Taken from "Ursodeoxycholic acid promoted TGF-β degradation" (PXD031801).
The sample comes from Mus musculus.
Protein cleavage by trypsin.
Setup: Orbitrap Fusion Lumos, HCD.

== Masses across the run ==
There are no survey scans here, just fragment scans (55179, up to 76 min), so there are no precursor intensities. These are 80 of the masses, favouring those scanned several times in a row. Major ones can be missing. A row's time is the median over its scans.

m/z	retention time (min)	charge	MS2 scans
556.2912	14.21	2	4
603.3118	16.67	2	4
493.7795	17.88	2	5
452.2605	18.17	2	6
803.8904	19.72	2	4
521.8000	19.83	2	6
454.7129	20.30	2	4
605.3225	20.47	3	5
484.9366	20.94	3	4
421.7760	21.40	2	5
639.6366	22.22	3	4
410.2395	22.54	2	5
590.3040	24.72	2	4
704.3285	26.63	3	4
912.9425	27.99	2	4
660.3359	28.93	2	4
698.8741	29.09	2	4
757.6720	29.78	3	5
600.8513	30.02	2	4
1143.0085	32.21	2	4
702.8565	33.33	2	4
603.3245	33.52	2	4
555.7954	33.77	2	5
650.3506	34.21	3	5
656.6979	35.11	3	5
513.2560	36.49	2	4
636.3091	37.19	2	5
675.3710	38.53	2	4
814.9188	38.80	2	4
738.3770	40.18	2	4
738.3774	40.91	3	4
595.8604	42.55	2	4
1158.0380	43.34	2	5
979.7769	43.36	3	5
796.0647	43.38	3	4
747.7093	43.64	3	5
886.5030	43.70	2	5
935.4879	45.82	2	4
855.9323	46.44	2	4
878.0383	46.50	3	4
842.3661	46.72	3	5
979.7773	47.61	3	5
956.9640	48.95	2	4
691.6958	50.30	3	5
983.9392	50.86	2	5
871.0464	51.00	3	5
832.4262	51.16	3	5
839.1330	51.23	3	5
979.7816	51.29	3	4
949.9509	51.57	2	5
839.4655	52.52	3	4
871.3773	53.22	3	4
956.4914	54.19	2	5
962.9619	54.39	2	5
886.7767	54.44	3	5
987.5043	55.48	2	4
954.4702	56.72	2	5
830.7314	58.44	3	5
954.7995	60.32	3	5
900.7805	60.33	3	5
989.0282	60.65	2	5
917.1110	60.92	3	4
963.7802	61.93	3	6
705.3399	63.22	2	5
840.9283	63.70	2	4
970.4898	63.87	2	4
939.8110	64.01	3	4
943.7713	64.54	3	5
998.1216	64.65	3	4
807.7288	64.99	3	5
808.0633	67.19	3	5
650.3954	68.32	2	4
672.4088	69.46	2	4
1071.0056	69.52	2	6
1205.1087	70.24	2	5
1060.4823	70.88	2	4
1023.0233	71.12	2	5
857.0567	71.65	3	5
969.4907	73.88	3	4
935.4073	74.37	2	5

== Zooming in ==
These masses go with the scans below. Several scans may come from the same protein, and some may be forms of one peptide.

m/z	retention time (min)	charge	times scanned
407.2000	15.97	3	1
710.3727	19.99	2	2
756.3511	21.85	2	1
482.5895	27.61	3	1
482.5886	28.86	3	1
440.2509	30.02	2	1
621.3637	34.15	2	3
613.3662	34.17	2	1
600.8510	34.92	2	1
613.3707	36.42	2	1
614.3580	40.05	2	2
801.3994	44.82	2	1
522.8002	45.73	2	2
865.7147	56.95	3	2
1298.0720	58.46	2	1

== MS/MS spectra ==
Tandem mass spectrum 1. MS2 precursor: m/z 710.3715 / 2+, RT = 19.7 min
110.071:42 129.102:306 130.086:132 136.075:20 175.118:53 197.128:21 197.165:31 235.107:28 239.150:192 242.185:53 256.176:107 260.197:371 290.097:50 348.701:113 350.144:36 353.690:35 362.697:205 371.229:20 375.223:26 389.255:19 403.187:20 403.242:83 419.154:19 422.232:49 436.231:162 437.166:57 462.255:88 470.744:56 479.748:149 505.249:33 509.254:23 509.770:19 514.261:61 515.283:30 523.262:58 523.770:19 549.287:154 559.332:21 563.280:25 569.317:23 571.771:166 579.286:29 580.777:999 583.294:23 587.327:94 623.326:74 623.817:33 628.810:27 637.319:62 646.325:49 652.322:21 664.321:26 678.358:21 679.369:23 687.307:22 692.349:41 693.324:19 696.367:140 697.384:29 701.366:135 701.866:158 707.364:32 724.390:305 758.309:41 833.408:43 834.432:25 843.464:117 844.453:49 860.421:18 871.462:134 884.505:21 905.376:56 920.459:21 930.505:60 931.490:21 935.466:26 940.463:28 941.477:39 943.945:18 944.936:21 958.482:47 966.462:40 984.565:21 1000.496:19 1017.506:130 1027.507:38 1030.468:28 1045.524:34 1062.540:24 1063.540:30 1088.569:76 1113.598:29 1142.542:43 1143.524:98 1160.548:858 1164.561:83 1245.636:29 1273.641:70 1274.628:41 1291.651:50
Suggested sequence: VRFPSHFSSDLK - 99%
Ion assignments:
* 110.071 = H immonium
* 129.102 = y1-H2O
* 130.086 = y1-NH3
* 235.107 = int. FS
* 239.150 = b2-NH3
* 242.185 = y2-H2O
* 256.176 = b2
* 260.197 = y2
* 290.097 = int. SSD
* 353.690 = b6-H2O++
* 362.697 = b6++
* 375.223 = y3
* 403.242 = b3
* 436.231 = b7++
* 437.166 = int. FSSD
* 462.255 = y4
* 470.744 = b8-H2O++
* 479.748 = b8++
* 509.254 = y9++
* 514.261 = b9-H2O++
* 523.262 = b9++
* 549.287 = y5
* 559.332 = a5
* 569.317 = b5-H2O
* 571.771 = b10-H2O++
* 580.777 = b10++
* 587.327 = b5
* 628.810 = b11-NH3++
* 637.319 = b11++
* 652.322 = y11-NH3++
* 696.367 = y6
* 701.366 = prec-H2O++
* 701.866 = prec-NH3++
* 707.364 = b6-NH3
* 724.390 = b6
* 833.408 = y7
* 843.464 = a7
* 871.462 = b7
* 920.459 = y8
* 940.463 = b8-H2O
* 941.477 = b8-NH3
* 958.482 = b8
* 1017.506 = y9
* 1027.507 = b9-H2O
* 1045.524 = b9
* 1142.542 = b10-H2O
* 1143.524 = b10-NH3
* 1160.548 = b10
* 1164.561 = y10
* 1245.636 = a11
* 1273.641 = b11

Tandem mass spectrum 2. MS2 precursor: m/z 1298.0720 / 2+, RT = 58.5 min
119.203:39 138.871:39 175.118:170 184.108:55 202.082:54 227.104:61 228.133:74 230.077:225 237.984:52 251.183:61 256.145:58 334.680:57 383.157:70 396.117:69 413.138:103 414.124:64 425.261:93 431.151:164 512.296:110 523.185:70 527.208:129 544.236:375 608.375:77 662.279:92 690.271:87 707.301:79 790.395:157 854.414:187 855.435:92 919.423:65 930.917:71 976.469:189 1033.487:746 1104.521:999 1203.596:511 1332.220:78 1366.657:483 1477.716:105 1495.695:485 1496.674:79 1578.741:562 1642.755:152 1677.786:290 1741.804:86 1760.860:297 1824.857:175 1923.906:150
Suggested sequence: DNSNLYM(+15.99)VM(+15.99)EYVAGGEMFSHLR - 99%
Ion assignments:
* 175.118 = y1
* 202.082 = a2
* 228.133 = int. NL
* 230.077 = b2
* 413.138 = b4-H2O
* 414.124 = b4-NH3
* 425.261 = y3
* 431.151 = b4
* 512.296 = y4
* 523.185 = int. M(+15.99)VM(+15.99)E
* 527.208 = b5-NH3
* 544.236 = b5
* 690.271 = b6-NH3
* 707.301 = b6
* 790.395 = y6
* 976.469 = y8
* 1033.487 = y9
* 1104.521 = y10
* 1203.596 = y11
* 1366.657 = y12
* 1495.695 = y13
* 1578.741 = y14-CH4SO
* 1642.755 = y14
* 1741.804 = y15

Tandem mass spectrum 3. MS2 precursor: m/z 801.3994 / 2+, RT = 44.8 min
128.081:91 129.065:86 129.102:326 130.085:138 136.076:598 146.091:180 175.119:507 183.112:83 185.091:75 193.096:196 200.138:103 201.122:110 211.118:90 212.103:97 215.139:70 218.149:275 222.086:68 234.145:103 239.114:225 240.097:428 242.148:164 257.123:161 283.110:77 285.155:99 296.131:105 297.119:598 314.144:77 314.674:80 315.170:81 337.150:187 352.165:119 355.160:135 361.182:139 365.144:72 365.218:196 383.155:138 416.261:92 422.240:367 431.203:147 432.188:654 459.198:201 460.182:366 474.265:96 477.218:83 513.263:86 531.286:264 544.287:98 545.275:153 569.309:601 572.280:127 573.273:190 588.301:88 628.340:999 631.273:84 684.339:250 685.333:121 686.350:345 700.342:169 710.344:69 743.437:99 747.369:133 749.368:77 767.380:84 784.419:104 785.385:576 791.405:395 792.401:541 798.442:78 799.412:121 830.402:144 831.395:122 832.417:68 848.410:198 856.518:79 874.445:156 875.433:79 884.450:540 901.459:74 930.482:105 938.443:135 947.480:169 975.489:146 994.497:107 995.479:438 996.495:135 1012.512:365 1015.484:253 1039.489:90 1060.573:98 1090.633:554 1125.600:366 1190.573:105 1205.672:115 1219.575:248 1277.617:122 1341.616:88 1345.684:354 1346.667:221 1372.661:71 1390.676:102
Suggested sequence: QQGYIQVTDFGFAK - 50%; QQGYLQVTDFGFAK - 50%
Ion assignments, assuming the first:
* 129.102 = y1-H2O
* 130.085 = y1-NH3
* 136.076 = Y immonium
* 200.138 = y2-H2O
* 201.122 = y2-NH3
* 218.149 = y2
* 239.114 = b2-H2O
* 240.097 = b2-NH3
* 242.148 = int. IQ
* 257.123 = b2
* 296.131 = b3-H2O
* 297.119 = b3-NH3
* 314.144 = b3
* 352.165 = int. FGF
* 365.218 = y3
* 422.240 = y4
* 459.198 = b4-H2O
* 460.182 = b4-NH3
* 477.218 = b4
* 569.309 = y5
* 572.280 = b5-H2O
* 573.273 = b5-NH3
* 684.339 = y6
* 700.342 = b6-H2O
* 767.380 = y7-H2O
* 785.385 = y7
* 792.401 = prec-H2O++
* 799.412 = b7-H2O
* 884.450 = y8
* 901.459 = b8-NH3
* 994.497 = y9-H2O
* 995.479 = y9-NH3
* 1012.512 = y9
* 1015.484 = b9-H2O
* 1125.600 = y10
* 1219.575 = b11-H2O
* 1345.684 = y12

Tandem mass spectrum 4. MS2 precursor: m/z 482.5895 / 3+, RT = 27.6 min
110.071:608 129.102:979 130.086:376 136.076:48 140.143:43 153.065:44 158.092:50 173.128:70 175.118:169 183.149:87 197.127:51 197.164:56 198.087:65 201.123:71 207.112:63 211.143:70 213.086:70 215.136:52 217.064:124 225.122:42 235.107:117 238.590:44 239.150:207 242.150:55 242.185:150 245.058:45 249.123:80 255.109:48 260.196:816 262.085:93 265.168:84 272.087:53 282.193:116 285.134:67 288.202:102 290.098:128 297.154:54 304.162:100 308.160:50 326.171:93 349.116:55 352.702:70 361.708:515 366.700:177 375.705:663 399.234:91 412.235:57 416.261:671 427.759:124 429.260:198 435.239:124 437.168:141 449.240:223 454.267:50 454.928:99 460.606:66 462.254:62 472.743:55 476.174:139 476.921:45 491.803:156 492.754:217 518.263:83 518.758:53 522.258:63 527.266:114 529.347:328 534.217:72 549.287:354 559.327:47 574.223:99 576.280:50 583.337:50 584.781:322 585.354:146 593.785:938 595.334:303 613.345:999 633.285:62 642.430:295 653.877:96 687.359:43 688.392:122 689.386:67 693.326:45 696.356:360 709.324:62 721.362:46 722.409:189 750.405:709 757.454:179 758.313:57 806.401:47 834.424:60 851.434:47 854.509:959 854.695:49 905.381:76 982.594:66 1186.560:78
Compared with scan 1, this peptide measures about 26.02 Da heavier. The peaks in common include scan 1's y2, y4, y5 and y6. Shifted by that mass, divided by the ion's charge: scan 1's b2 to 282.193, b3 to 429.260, b5 to 613.345, b6 to 750.405, b6++ to 375.705.
Suggested sequence: (+26.02)-VRFPSHFSSDLK - 85%; none of these - 15%
Ion assignments:
* 110.071 = H immonium
* 129.102 = y1-H2O
* 130.086 = y1-NH3
* 207.112 = int. FS-CO
* 215.136 = b3++
* 235.107 = int. FS
* 242.185 = y2-H2O
* 260.196 = y2
* 265.168 = b2-NH3
* 272.087 = int. SSD-H2O
* 282.193 = b2
* 285.134 = int. HF
* 290.098 = int. SSD
* 366.700 = b6-H2O++
* 375.705 = b6++
* 412.235 = b3-NH3
* 429.260 = b3
* 437.168 = int. FSSD
* 449.240 = b7++
* 462.254 = y4
* 492.754 = b8++
* 527.266 = b9-H2O++
* 549.287 = y5
* 584.781 = b10-H2O++
* 585.354 = a5
* 593.785 = b10++
* 595.334 = b5-H2O
* 613.345 = b5
* 696.356 = y6
* 722.409 = a6
* 750.405 = b6
* 1186.560 = b10

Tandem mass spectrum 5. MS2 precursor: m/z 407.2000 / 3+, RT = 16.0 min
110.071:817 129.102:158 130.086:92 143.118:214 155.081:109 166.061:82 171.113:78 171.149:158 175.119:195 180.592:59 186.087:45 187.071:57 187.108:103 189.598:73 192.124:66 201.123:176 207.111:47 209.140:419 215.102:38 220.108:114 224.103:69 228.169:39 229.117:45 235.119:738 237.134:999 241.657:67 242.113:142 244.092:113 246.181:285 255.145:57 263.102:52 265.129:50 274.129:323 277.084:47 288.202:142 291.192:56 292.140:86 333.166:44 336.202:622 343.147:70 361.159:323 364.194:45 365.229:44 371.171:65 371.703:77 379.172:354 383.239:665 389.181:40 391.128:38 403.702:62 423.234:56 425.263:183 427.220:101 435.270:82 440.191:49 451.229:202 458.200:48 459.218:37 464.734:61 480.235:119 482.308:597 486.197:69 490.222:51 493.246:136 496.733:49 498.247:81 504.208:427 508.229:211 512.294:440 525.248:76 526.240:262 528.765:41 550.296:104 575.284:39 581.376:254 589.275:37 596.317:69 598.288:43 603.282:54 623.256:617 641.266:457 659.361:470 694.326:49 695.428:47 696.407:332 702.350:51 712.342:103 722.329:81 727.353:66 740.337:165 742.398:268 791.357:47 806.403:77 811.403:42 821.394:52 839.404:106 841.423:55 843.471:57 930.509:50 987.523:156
Against scan 2, the neutral mass is about 1375.55 Da lighter. Recurring here: scan 2's y1, y3 and y4.
Suggested sequence: VAGGEM(+15.99)FSHLR - 95%
Ion assignments:
* 110.071 = H immonium
* 143.118 = a2
* 171.113 = b2
* 175.119 = y1
* 288.202 = y2
* 371.703 = y6-CH4SO++
* 403.702 = y6++
* 425.263 = y3
* 459.218 = y7-H2O++
* 464.734 = y8-CH4SO++
* 493.246 = y9-CH4SO++
* 496.733 = y8++
* 512.294 = y4
* 525.248 = y9++
* 659.361 = y5
* 742.398 = y6-CH4SO
* 806.403 = y6

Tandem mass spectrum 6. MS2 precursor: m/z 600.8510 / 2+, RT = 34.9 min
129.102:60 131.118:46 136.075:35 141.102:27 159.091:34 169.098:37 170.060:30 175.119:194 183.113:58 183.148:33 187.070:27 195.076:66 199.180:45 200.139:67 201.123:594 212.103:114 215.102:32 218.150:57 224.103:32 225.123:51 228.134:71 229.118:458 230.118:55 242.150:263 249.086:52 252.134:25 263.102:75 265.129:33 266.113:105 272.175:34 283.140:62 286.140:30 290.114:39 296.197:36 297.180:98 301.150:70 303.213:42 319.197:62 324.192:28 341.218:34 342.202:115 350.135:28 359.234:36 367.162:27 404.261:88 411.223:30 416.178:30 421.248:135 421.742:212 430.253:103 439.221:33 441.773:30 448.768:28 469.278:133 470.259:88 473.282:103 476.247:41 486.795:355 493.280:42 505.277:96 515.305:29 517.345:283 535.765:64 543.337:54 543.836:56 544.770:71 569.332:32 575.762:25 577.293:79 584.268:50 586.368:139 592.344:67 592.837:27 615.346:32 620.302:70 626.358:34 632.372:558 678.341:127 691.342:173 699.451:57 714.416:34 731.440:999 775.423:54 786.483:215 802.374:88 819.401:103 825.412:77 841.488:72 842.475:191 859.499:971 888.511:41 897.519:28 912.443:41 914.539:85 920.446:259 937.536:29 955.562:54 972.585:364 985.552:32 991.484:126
Suggested sequence: N(+0.98)LLQVDLTKR - 98%
Ion assignments:
* 175.119 = y1
* 200.139 = int. QV-CO
* 201.123 = a2
* 215.102 = int. VD
* 228.134 = int. QV
* 229.118 = b2
* 242.150 = int. LQ
* 303.213 = y2
* 324.192 = b3-H2O
* 341.218 = int. LQV
* 342.202 = b3
* 404.261 = y3
* 421.248 = y7-H2O++
* 421.742 = y7-NH3++
* 430.253 = y7++
* 470.259 = b4
* 486.795 = y8++
* 505.277 = b9-NH3++
* 517.345 = y4
* 543.337 = y9++
* 543.836 = y9++ iso1
* 569.332 = b5
* 615.346 = y5-NH3
* 632.372 = y5
* 714.416 = y6-NH3
* 731.440 = y6
* 841.488 = y7-H2O
* 842.475 = y7-NH3
* 859.499 = y7
* 955.562 = y8-NH3
* 972.585 = y8

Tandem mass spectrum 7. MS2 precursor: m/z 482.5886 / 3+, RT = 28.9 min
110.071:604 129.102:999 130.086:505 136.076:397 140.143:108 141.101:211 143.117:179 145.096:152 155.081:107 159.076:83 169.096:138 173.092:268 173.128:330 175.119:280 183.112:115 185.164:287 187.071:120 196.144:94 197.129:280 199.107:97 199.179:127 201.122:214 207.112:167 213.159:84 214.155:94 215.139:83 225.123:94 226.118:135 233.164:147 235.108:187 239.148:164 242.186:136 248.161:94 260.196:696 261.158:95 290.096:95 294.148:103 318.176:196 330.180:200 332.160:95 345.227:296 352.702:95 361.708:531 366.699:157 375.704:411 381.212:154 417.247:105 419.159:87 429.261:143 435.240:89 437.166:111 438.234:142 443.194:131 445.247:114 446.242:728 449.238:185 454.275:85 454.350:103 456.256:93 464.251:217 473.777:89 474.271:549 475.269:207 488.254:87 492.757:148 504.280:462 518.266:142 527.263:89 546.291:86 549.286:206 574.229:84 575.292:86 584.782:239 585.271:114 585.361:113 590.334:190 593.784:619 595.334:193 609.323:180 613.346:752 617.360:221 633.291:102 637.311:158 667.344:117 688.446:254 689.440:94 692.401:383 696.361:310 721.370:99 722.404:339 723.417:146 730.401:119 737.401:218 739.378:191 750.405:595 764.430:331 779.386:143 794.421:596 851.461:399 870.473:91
The same precursor as scan 4. Recurring here: that scan's b6, b6++, b7++, b8++, b10++, y2, y5 and y6.
Suggested sequence: (+26.02)-VRFPSHFSSDLK - 60%; none of these - 40%
Ion assignments:
* 110.071 = H immonium
* 129.102 = y1-H2O
* 130.086 = y1-NH3
* 242.186 = y2-H2O
* 260.196 = y2
* 290.096 = int. SSD
* 332.160 = int. FPS
* 366.699 = b6-H2O++
* 375.704 = b6++
* 429.261 = b3
* 437.166 = int. FSSD
* 449.238 = b7++
* 492.757 = b8++
* 527.263 = b9-H2O++
* 549.286 = y5
* 584.782 = b10-H2O++
* 585.271 = b10-NH3++
* 593.784 = b10++
* 595.334 = b5-H2O
* 613.346 = b5
* 696.361 = y6
* 722.404 = a6
* 750.405 = b6

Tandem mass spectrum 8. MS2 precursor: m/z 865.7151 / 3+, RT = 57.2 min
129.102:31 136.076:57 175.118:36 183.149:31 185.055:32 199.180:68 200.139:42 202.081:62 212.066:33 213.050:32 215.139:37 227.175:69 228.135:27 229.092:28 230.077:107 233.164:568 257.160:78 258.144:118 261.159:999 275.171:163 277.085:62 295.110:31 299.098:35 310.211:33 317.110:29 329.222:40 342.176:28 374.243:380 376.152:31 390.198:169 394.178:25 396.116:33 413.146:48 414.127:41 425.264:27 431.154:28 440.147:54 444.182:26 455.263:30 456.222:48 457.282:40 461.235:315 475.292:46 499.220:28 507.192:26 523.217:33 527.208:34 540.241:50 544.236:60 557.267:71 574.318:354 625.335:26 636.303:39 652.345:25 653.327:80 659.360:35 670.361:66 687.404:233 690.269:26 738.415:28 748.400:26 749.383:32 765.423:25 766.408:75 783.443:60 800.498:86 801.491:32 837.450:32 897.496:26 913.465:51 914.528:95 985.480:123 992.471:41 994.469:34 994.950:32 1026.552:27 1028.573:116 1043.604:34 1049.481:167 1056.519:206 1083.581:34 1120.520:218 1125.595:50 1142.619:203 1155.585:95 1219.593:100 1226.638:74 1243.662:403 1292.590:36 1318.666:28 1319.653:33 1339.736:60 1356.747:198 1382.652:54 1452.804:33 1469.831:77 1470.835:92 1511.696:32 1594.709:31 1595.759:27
Same neutral mass as scan 2, at another charge. A modification may sit on another residue here, which would move the fragments between the two sites. Recurring here: scan 2's b2, b4, b5, y1 and y3.
Suggested sequence: DNSNLYMVM(+15.99)EYVAGGEM(+15.99)FSHLR - 55%; DNSNLYM(+15.99)VMEYVAGGEM(+15.99)FSHLR - 45%
Ion assignments, assuming the first:
* 136.076 = Y immonium
* 175.118 = y1
* 202.081 = a2
* 212.066 = b2-H2O
* 213.050 = b2-NH3
* 230.077 = b2
* 299.098 = b3-H2O
* 317.110 = b3
* 413.146 = b4-H2O
* 414.127 = b4-NH3
* 425.264 = y3
* 431.154 = b4
* 527.208 = b5-NH3
* 544.236 = b5
* 659.360 = y5
* 690.269 = b6-NH3
* 985.480 = y9-CH4SO
* 992.471 = y8
* 1049.481 = y9
* 1056.519 = y10-CH4SO
* 1120.520 = y10
* 1155.585 = y11-CH4SO
* 1219.593 = y11
* 1382.652 = y12
* 1511.696 = y13
Another precursor seems to contribute: IFLLTNNNLLLADQK, charge 2, m/z 865.49; its peaks: b2 261.159, y2 275.171, b3 374.243, y3 390.198, y4 461.235, y5 574.318, y6 687.404, y8 914.528, y9 1028.573, y10 1142.619, y11 1243.662, y12 1356.747, y13 1469.831

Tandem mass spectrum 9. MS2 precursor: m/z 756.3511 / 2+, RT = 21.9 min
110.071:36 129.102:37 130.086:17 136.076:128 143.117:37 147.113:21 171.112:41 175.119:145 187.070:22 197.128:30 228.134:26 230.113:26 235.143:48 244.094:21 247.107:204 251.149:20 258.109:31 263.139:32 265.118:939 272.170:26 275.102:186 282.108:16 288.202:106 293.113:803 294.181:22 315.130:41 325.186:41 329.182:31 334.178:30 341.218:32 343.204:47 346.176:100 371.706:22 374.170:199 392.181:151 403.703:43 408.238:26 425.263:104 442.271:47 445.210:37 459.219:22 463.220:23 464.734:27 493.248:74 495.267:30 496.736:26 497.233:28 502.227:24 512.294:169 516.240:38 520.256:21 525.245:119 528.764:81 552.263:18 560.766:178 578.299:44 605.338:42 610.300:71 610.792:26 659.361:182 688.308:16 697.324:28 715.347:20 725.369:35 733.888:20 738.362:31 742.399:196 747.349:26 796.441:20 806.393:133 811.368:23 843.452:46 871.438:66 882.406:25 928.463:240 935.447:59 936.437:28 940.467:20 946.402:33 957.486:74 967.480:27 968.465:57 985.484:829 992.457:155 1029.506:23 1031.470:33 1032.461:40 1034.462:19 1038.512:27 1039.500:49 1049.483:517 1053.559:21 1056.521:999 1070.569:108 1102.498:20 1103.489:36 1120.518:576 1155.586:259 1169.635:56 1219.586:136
Against scan 5, the neutral mass is about 292.11 Da heavier. The peaks in common include that scan's y2, y3, y4, y5, y6, y6++, y8++ and y9++. Moved by the same mass: that scan's b2 to 463.220 (b4 here).
Suggested sequence: EYVAGGEM(+15.99)FSHLR - 99%
Ion assignments:
* 110.071 = H immonium
* 136.076 = Y immonium
* 143.117 = int. VA-CO
* 171.112 = int. VA
* 175.119 = y1
* 187.070 = int. GE
* 228.134 = int. VAG
* 235.143 = int. YV-CO
* 244.094 = int. GGE
* 251.149 = int. HL
* 263.139 = int. YV
* 265.118 = a2
* 275.102 = b2-H2O
* 288.202 = y2
* 293.113 = b2
* 315.130 = int. AGGE
* 334.178 = int. YVA
* 371.706 = y6-CH4SO++
* 374.170 = b3-H2O
* 392.181 = b3
* 403.703 = y6++
* 408.238 = y3-NH3
* 425.263 = y3
* 445.210 = b4-H2O
* 459.219 = y7-H2O++
* 463.220 = b4
* 464.734 = y8-CH4SO++
* 493.248 = y9-CH4SO++
* 495.267 = y4-NH3
* 496.736 = y8++
* 497.233 = y8++ iso1
* 502.227 = b5-H2O
* 512.294 = y4
* 516.240 = y9-H2O++
* 525.245 = y9++
* 528.764 = y10-CH4SO++
* 560.766 = y10++
* 578.299 = y11-CH4SO++
* 610.300 = y11++
* 659.361 = y5
* 742.399 = y6-CH4SO
* 747.349 = prec-H2O++
* 806.393 = y6
* 871.438 = y7-CH4SO
* 928.463 = y8-CH4SO
* 935.447 = y7
* 985.484 = y9-CH4SO
* 992.457 = y8
* 1031.470 = y9-H2O
* 1032.461 = y9-NH3
* 1049.483 = y9
* 1056.521 = y10-CH4SO
* 1102.498 = y10-H2O
* 1103.489 = y10-NH3
* 1120.518 = y10
* 1155.586 = y11-CH4SO
* 1219.586 = y11

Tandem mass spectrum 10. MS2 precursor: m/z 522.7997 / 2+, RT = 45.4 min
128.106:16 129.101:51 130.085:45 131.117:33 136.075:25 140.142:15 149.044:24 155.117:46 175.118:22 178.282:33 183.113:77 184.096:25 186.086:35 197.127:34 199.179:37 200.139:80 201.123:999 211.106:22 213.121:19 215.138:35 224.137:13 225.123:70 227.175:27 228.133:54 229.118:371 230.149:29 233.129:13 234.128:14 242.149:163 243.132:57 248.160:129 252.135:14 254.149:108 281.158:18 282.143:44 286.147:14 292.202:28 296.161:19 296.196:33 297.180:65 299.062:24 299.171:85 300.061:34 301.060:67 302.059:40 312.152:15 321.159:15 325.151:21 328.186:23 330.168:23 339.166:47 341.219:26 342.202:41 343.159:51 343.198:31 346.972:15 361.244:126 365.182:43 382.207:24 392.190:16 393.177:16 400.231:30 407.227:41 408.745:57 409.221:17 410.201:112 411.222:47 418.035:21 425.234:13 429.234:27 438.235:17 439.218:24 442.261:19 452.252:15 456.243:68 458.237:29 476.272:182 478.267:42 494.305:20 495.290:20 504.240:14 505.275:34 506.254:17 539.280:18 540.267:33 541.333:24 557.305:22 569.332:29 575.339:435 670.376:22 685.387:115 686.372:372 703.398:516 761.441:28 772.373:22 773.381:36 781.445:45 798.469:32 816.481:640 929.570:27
Compared with scan 6, the neutral mass is about 156.10 Da lighter. The peaks in common include that scan's b2, b3 and b5. Shifted by that mass: that scan's y3 to 248.160 (y2 here), y4 to 361.244 (y3 here), y5 to 476.272 (y4 here), y6 to 575.339 (y5 here), y7 to 703.398 (y6 here).
Suggested sequence: N(+0.98)LLQVDLTK - 99%
Ion assignments:
* 129.101 = y1-H2O
* 130.085 = y1-NH3
* 197.127 = int. LT-H2O
* 199.179 = int. LL-CO
* 200.139 = int. QV-CO
* 201.123 = a2
* 211.106 = b2-H2O
* 215.138 = int. LT
* 227.175 = int. LL
* 228.133 = int. QV
* 229.118 = b2
* 230.149 = y2-H2O
* 242.149 = int. LQ
* 248.160 = y2
* 312.152 = int. DLT-H2O
* 328.186 = int. VDL
* 330.168 = int. DLT
* 341.219 = int. LQV
* 342.202 = b3
* 343.159 = int. QVD
* 343.198 = y6-H2O++
* 361.244 = y3
* 400.231 = y7-NH3++
* 408.745 = y7++
* 429.234 = int. VDLT
* 452.252 = b4-H2O
* 456.243 = int. LQVD
* 476.272 = y4
* 541.333 = a5
* 569.332 = b5
* 575.339 = y5
* 685.387 = y6-H2O
* 686.372 = y6-NH3
* 703.398 = y6
* 798.469 = y7-H2O
* 816.481 = y7
* 929.570 = y8

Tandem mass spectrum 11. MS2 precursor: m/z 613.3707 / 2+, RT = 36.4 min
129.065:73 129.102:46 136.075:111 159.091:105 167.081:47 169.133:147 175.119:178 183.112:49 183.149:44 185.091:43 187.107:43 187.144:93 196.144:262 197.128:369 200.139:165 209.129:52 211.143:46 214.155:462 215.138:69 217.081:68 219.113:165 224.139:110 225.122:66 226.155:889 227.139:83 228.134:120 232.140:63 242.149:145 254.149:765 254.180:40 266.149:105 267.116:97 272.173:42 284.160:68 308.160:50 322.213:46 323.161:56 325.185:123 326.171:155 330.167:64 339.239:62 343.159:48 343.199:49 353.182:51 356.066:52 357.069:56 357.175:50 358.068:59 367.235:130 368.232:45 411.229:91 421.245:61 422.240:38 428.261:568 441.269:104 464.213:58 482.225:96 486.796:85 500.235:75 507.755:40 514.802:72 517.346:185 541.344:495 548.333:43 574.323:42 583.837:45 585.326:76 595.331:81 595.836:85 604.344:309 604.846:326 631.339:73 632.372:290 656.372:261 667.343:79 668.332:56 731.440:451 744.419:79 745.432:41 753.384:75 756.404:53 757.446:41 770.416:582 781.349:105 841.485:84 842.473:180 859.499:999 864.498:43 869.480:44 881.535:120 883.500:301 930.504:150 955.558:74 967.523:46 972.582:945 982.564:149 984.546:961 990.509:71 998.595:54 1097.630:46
Relative to scan 6, this peptide measures about 25.04 Da heavier. Shared peaks include scan 6's y1, y4, y5, y6, y7, y8 and y8++. Shifted by that mass: that scan's b2 to 254.149, b3 to 367.235.
Suggested sequence: (+26.02)-NLLQVDLTKR - 85%; none of these - 15%
Ion assignments:
* 175.119 = y1
* 226.155 = a2
* 254.149 = b2
* 330.167 = int. DLT
* 339.239 = a3
* 343.159 = int. QVD
* 367.235 = b3
* 421.245 = y7-H2O++
* 486.796 = y8++
* 517.346 = y4
* 632.372 = y5
* 731.440 = y6
* 841.485 = y7-H2O
* 842.473 = y7-NH3
* 859.499 = y7
* 955.558 = y8-NH3
* 972.582 = y8

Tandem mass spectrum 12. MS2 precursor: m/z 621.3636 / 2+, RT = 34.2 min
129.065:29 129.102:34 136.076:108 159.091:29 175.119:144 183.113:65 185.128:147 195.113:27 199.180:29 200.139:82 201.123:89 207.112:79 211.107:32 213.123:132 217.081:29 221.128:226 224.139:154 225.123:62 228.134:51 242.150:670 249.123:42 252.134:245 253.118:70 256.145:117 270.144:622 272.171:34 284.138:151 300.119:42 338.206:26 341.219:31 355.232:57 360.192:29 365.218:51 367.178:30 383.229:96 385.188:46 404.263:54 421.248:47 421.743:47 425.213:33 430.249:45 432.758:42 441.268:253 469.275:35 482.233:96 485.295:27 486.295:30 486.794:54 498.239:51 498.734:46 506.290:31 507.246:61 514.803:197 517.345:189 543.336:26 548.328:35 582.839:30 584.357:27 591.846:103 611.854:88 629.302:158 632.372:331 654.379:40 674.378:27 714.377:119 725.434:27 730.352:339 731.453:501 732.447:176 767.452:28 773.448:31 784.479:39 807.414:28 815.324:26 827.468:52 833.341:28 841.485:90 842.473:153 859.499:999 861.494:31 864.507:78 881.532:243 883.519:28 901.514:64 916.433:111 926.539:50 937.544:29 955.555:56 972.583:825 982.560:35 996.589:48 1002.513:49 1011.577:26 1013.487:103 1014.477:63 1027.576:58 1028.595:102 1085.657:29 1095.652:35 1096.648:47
Relative to scan 11, the neutral mass is about 15.99 Da heavier. Shared peaks include scan 11's y1, y4, y5, y7, y8 and y8++. Moved by the same mass: scan 11's b3 to 383.229.
Suggested sequence: (+42.01)-NLLQVDLTKR - 65%; none of these - 35%
Ion assignments:
* 129.065 = a1
* 175.119 = y1
* 200.139 = int. QV-CO
* 228.134 = int. QV
* 242.150 = a2
* 252.134 = b2-H2O
* 253.118 = b2-NH3
* 270.144 = b2
* 341.219 = int. LQV
* 355.232 = a3
* 365.218 = b3-H2O
* 383.229 = b3
* 404.263 = y3
* 421.248 = y7-H2O++
* 421.743 = y7-NH3++
* 430.249 = y7++
* 486.794 = y8++
* 517.345 = y4
* 543.336 = y9++
* 632.372 = y5
* 841.485 = y7-H2O
* 842.473 = y7-NH3
* 859.499 = y7
* 955.555 = y8-NH3
* 972.583 = y8
* 1085.657 = y9

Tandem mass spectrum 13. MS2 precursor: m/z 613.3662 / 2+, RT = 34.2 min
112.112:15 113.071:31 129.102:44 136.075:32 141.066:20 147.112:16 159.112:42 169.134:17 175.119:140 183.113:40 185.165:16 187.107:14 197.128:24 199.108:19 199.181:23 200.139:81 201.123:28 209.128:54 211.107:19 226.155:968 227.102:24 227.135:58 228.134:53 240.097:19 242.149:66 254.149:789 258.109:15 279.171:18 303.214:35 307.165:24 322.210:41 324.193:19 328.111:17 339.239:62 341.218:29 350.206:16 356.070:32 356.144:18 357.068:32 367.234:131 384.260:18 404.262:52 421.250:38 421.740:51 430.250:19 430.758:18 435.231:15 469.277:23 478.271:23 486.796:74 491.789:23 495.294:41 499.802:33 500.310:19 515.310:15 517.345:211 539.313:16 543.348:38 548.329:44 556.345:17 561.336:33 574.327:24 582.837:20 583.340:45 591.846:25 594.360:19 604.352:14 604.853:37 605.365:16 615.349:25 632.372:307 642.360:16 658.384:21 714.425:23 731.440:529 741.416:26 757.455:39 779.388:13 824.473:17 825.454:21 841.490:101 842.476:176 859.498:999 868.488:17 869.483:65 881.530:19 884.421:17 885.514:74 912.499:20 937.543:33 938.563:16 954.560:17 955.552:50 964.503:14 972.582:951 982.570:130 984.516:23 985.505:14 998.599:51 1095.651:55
The same precursor as scan 11, but 2 min earlier. The peaks in common include that scan's b3, y1, y4, y5, y6, y7, y8 and y8++.
Suggested sequence: (+26.02)-NLLQVDLTKR - 70%; none of these - 30%
Ion assignments:
* 113.071 = a1
* 141.066 = b1
* 175.119 = y1
* 200.139 = int. QV-CO
* 226.155 = a2
* 228.134 = int. QV
* 242.149 = int. LQ
* 254.149 = b2
* 303.214 = y2
* 339.239 = a3
* 341.218 = int. LQV
* 350.206 = b3-NH3
* 367.234 = b3
* 404.262 = y3
* 421.250 = y7-H2O++
* 421.740 = y7-NH3++
* 430.250 = y7++
* 478.271 = b4-NH3
* 486.796 = y8++
* 495.294 = b4
* 517.345 = y4
* 594.360 = b5
* 604.853 = prec-NH3++
* 615.349 = y5-NH3
* 632.372 = y5
* 731.440 = y6
* 841.490 = y7-H2O
* 842.476 = y7-NH3
* 859.498 = y7
* 955.552 = y8-NH3
* 972.582 = y8

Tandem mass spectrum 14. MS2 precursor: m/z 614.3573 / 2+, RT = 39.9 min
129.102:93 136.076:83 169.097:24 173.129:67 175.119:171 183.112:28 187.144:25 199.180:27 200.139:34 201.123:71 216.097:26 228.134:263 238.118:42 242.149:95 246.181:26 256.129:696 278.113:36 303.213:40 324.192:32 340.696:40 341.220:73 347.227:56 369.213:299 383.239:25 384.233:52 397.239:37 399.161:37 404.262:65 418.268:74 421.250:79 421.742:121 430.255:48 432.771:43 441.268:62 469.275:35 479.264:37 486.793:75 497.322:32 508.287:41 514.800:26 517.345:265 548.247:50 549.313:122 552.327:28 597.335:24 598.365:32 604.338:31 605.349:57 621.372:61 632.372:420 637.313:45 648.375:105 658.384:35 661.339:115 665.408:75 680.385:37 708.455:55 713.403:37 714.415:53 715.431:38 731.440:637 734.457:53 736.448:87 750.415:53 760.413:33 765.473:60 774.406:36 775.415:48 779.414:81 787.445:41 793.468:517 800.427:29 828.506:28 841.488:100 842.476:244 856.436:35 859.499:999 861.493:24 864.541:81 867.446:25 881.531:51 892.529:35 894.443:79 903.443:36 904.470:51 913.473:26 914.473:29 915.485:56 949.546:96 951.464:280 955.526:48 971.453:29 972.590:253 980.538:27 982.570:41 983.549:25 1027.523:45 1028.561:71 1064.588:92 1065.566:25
Against scan 11, the neutral mass is about 1.97 Da heavier. The peaks in common include that scan's y1, y4, y5, y6, y7, y8 and y8++. Moved by the same mass: scan 11's b2 to 256.129, b3 to 369.213.
Suggested sequence: (+27.99)-NLLQVDLTKR - 85%; none of these - 15%
Ion assignments:
* 175.119 = y1
* 228.134 = a2
* 238.118 = b2-H2O
* 242.149 = int. LQ
* 256.129 = b2
* 303.213 = y2
* 341.220 = a3
* 369.213 = b3
* 404.262 = y3
* 421.250 = y7-H2O++
* 421.742 = y7-NH3++
* 430.255 = y7++
* 479.264 = b4-H2O
* 486.793 = y8++
* 517.345 = y4
* 605.349 = prec-H2O++
* 632.372 = y5
* 714.415 = y6-NH3
* 731.440 = y6
* 841.488 = y7-H2O
* 842.476 = y7-NH3
* 859.499 = y7
* 972.590 = y8

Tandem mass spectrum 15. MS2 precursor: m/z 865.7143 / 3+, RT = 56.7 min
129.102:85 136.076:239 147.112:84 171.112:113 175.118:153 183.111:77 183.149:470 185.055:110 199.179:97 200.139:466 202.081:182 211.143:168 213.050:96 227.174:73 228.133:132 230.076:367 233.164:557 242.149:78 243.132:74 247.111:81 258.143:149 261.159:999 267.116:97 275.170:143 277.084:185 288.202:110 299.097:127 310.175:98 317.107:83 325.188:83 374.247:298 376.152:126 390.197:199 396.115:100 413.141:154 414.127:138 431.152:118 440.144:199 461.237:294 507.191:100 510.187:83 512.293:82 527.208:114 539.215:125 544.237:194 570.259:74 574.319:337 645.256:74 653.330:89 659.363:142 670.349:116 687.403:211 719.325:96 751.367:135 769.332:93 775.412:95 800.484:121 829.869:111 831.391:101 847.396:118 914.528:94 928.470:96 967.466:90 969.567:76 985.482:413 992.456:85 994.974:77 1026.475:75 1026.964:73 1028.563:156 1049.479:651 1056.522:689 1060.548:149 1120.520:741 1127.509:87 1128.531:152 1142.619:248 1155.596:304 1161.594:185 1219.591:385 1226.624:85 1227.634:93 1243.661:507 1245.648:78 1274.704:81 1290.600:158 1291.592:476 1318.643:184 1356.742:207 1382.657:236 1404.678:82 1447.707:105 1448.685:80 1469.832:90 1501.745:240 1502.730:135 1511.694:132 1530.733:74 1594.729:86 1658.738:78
Same neutral mass as scan 2, in a different charge state, but 2 min earlier. A modification may sit on another residue here, which would move the fragments between the two sites. Shared peaks include that scan's b2, b4, b5, y1 and y4.
Suggested sequence: DNSNLYMVM(+15.99)EYVAGGEM(+15.99)FSHLR - 95%
Ion assignments:
* 136.076 = Y immonium
* 175.118 = y1
* 202.081 = a2
* 213.050 = b2-NH3
* 228.133 = int. VAG
* 230.076 = b2
* 288.202 = y2
* 299.097 = b3-H2O
* 317.107 = b3
* 376.152 = int. VM(+15.99)E
* 413.141 = b4-H2O
* 414.127 = b4-NH3
* 431.152 = b4
* 507.191 = int. MVM(+15.99)E
* 512.293 = y4
* 527.208 = b5-NH3
* 539.215 = int. VM(+15.99)EY
* 544.237 = b5
* 659.363 = y5
* 829.869 = y14++
* 985.482 = y9-CH4SO
* 992.456 = y8
* 1049.479 = y9
* 1056.522 = y10-CH4SO
* 1120.520 = y10
* 1155.596 = y11-CH4SO
* 1219.591 = y11
* 1382.657 = y12
* 1511.694 = y13
* 1594.729 = y14-CH4SO
* 1658.738 = y14
Another precursor seems to contribute: IFLLTNNNLLLADQK, charge 2, m/z 865.49; its peaks: y1 147.112, b2 261.159, y2 275.170, b3 374.247, y3 390.197, y4 461.237, y5 574.319, y6 687.403, y7 800.484, y8 914.528, y10 1142.619, y11 1243.661, y12 1356.742, y13 1469.832

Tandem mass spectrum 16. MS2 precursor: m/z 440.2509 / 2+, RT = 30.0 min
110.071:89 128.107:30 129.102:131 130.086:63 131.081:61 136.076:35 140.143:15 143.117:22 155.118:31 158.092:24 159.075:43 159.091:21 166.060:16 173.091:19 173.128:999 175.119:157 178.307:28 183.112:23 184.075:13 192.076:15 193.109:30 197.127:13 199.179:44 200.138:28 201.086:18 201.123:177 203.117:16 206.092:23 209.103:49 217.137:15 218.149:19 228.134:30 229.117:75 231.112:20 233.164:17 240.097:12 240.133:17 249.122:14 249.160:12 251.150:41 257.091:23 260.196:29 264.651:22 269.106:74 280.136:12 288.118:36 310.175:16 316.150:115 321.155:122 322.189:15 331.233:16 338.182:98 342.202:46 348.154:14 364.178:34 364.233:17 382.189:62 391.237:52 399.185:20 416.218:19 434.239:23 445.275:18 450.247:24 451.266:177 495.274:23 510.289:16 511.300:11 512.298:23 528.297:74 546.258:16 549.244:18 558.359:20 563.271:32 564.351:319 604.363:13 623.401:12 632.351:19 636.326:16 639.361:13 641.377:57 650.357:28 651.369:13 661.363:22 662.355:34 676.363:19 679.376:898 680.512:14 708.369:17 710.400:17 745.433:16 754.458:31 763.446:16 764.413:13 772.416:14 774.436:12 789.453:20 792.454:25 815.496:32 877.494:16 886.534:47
Suggested sequence: SLDLIYR - 99%
Ion assignments:
* 136.076 = Y immonium
* 158.092 = y1-NH3
* 173.128 = a2
* 175.119 = y1
* 183.112 = b2-H2O
* 201.123 = b2
* 229.117 = int. LD
* 316.150 = b3
* 321.155 = y2-NH3
* 338.182 = y2
* 342.202 = int. LDL
* 434.239 = y3-NH3
* 451.266 = y3
* 564.351 = y4
* 661.363 = y5-H2O
* 662.355 = y5-NH3
* 679.376 = y5
* 792.454 = y6

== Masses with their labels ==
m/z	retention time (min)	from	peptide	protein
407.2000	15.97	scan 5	VAGGEM(+15.99)FSHLR	Prkaca
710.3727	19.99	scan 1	VRFPSHFSSDLK	Prkaca (or a close relative)
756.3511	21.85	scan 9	EYVAGGEM(+15.99)FSHLR	Prkaca
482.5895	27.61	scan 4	(+26.02)-VRFPSHFSSDLK	Prkaca (or a close relative)
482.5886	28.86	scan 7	(+26.02)-VRFPSHFSSDLK (uncertain)	Prkaca (or a close relative), if the peptide is right
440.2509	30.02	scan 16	SLDLIYR	Prkaca (or a close relative)
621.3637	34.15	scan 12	(+42.01)-NLLQVDLTKR (uncertain)	Prkaca (or a close relative), if the peptide is right
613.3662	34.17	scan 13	(+26.02)-NLLQVDLTKR (uncertain)	Prkaca (or a close relative), if the peptide is right
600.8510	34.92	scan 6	N(+0.98)LLQVDLTKR	Prkaca (or a close relative)
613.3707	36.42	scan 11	(+26.02)-NLLQVDLTKR	Prkaca (or a close relative)
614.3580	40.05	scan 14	(+27.99)-NLLQVDLTKR	Prkaca (or a close relative)
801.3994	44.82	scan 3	QQGYIQVTDFGFAK (I or L uncertain)	Prkaca
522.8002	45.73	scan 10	N(+0.98)LLQVDLTK	Prkaca (or a close relative)
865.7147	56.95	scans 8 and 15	DNSNLYMVM(+15.99)EYVAGGEM(+15.99)FSHLR	Prkaca
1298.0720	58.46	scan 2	DNSNLYM(+15.99)VM(+15.99)EYVAGGEMFSHLR	Prkaca

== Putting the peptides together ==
- Scans 1, 2, 3, 4, 5, 6, 8, 9, 10, 11, 14, 15 and 16: 8 peptides of cAMP-dependent protein kinase catalytic subunit alpha (Prkaca, P05132). These scans cover residues 113-134, 160-166, 177-190, 256-267 and 272-281 of its 351 residues. 4 of the peptides could also come from a close relative. Scans 7, 12 and 13 may belong here too.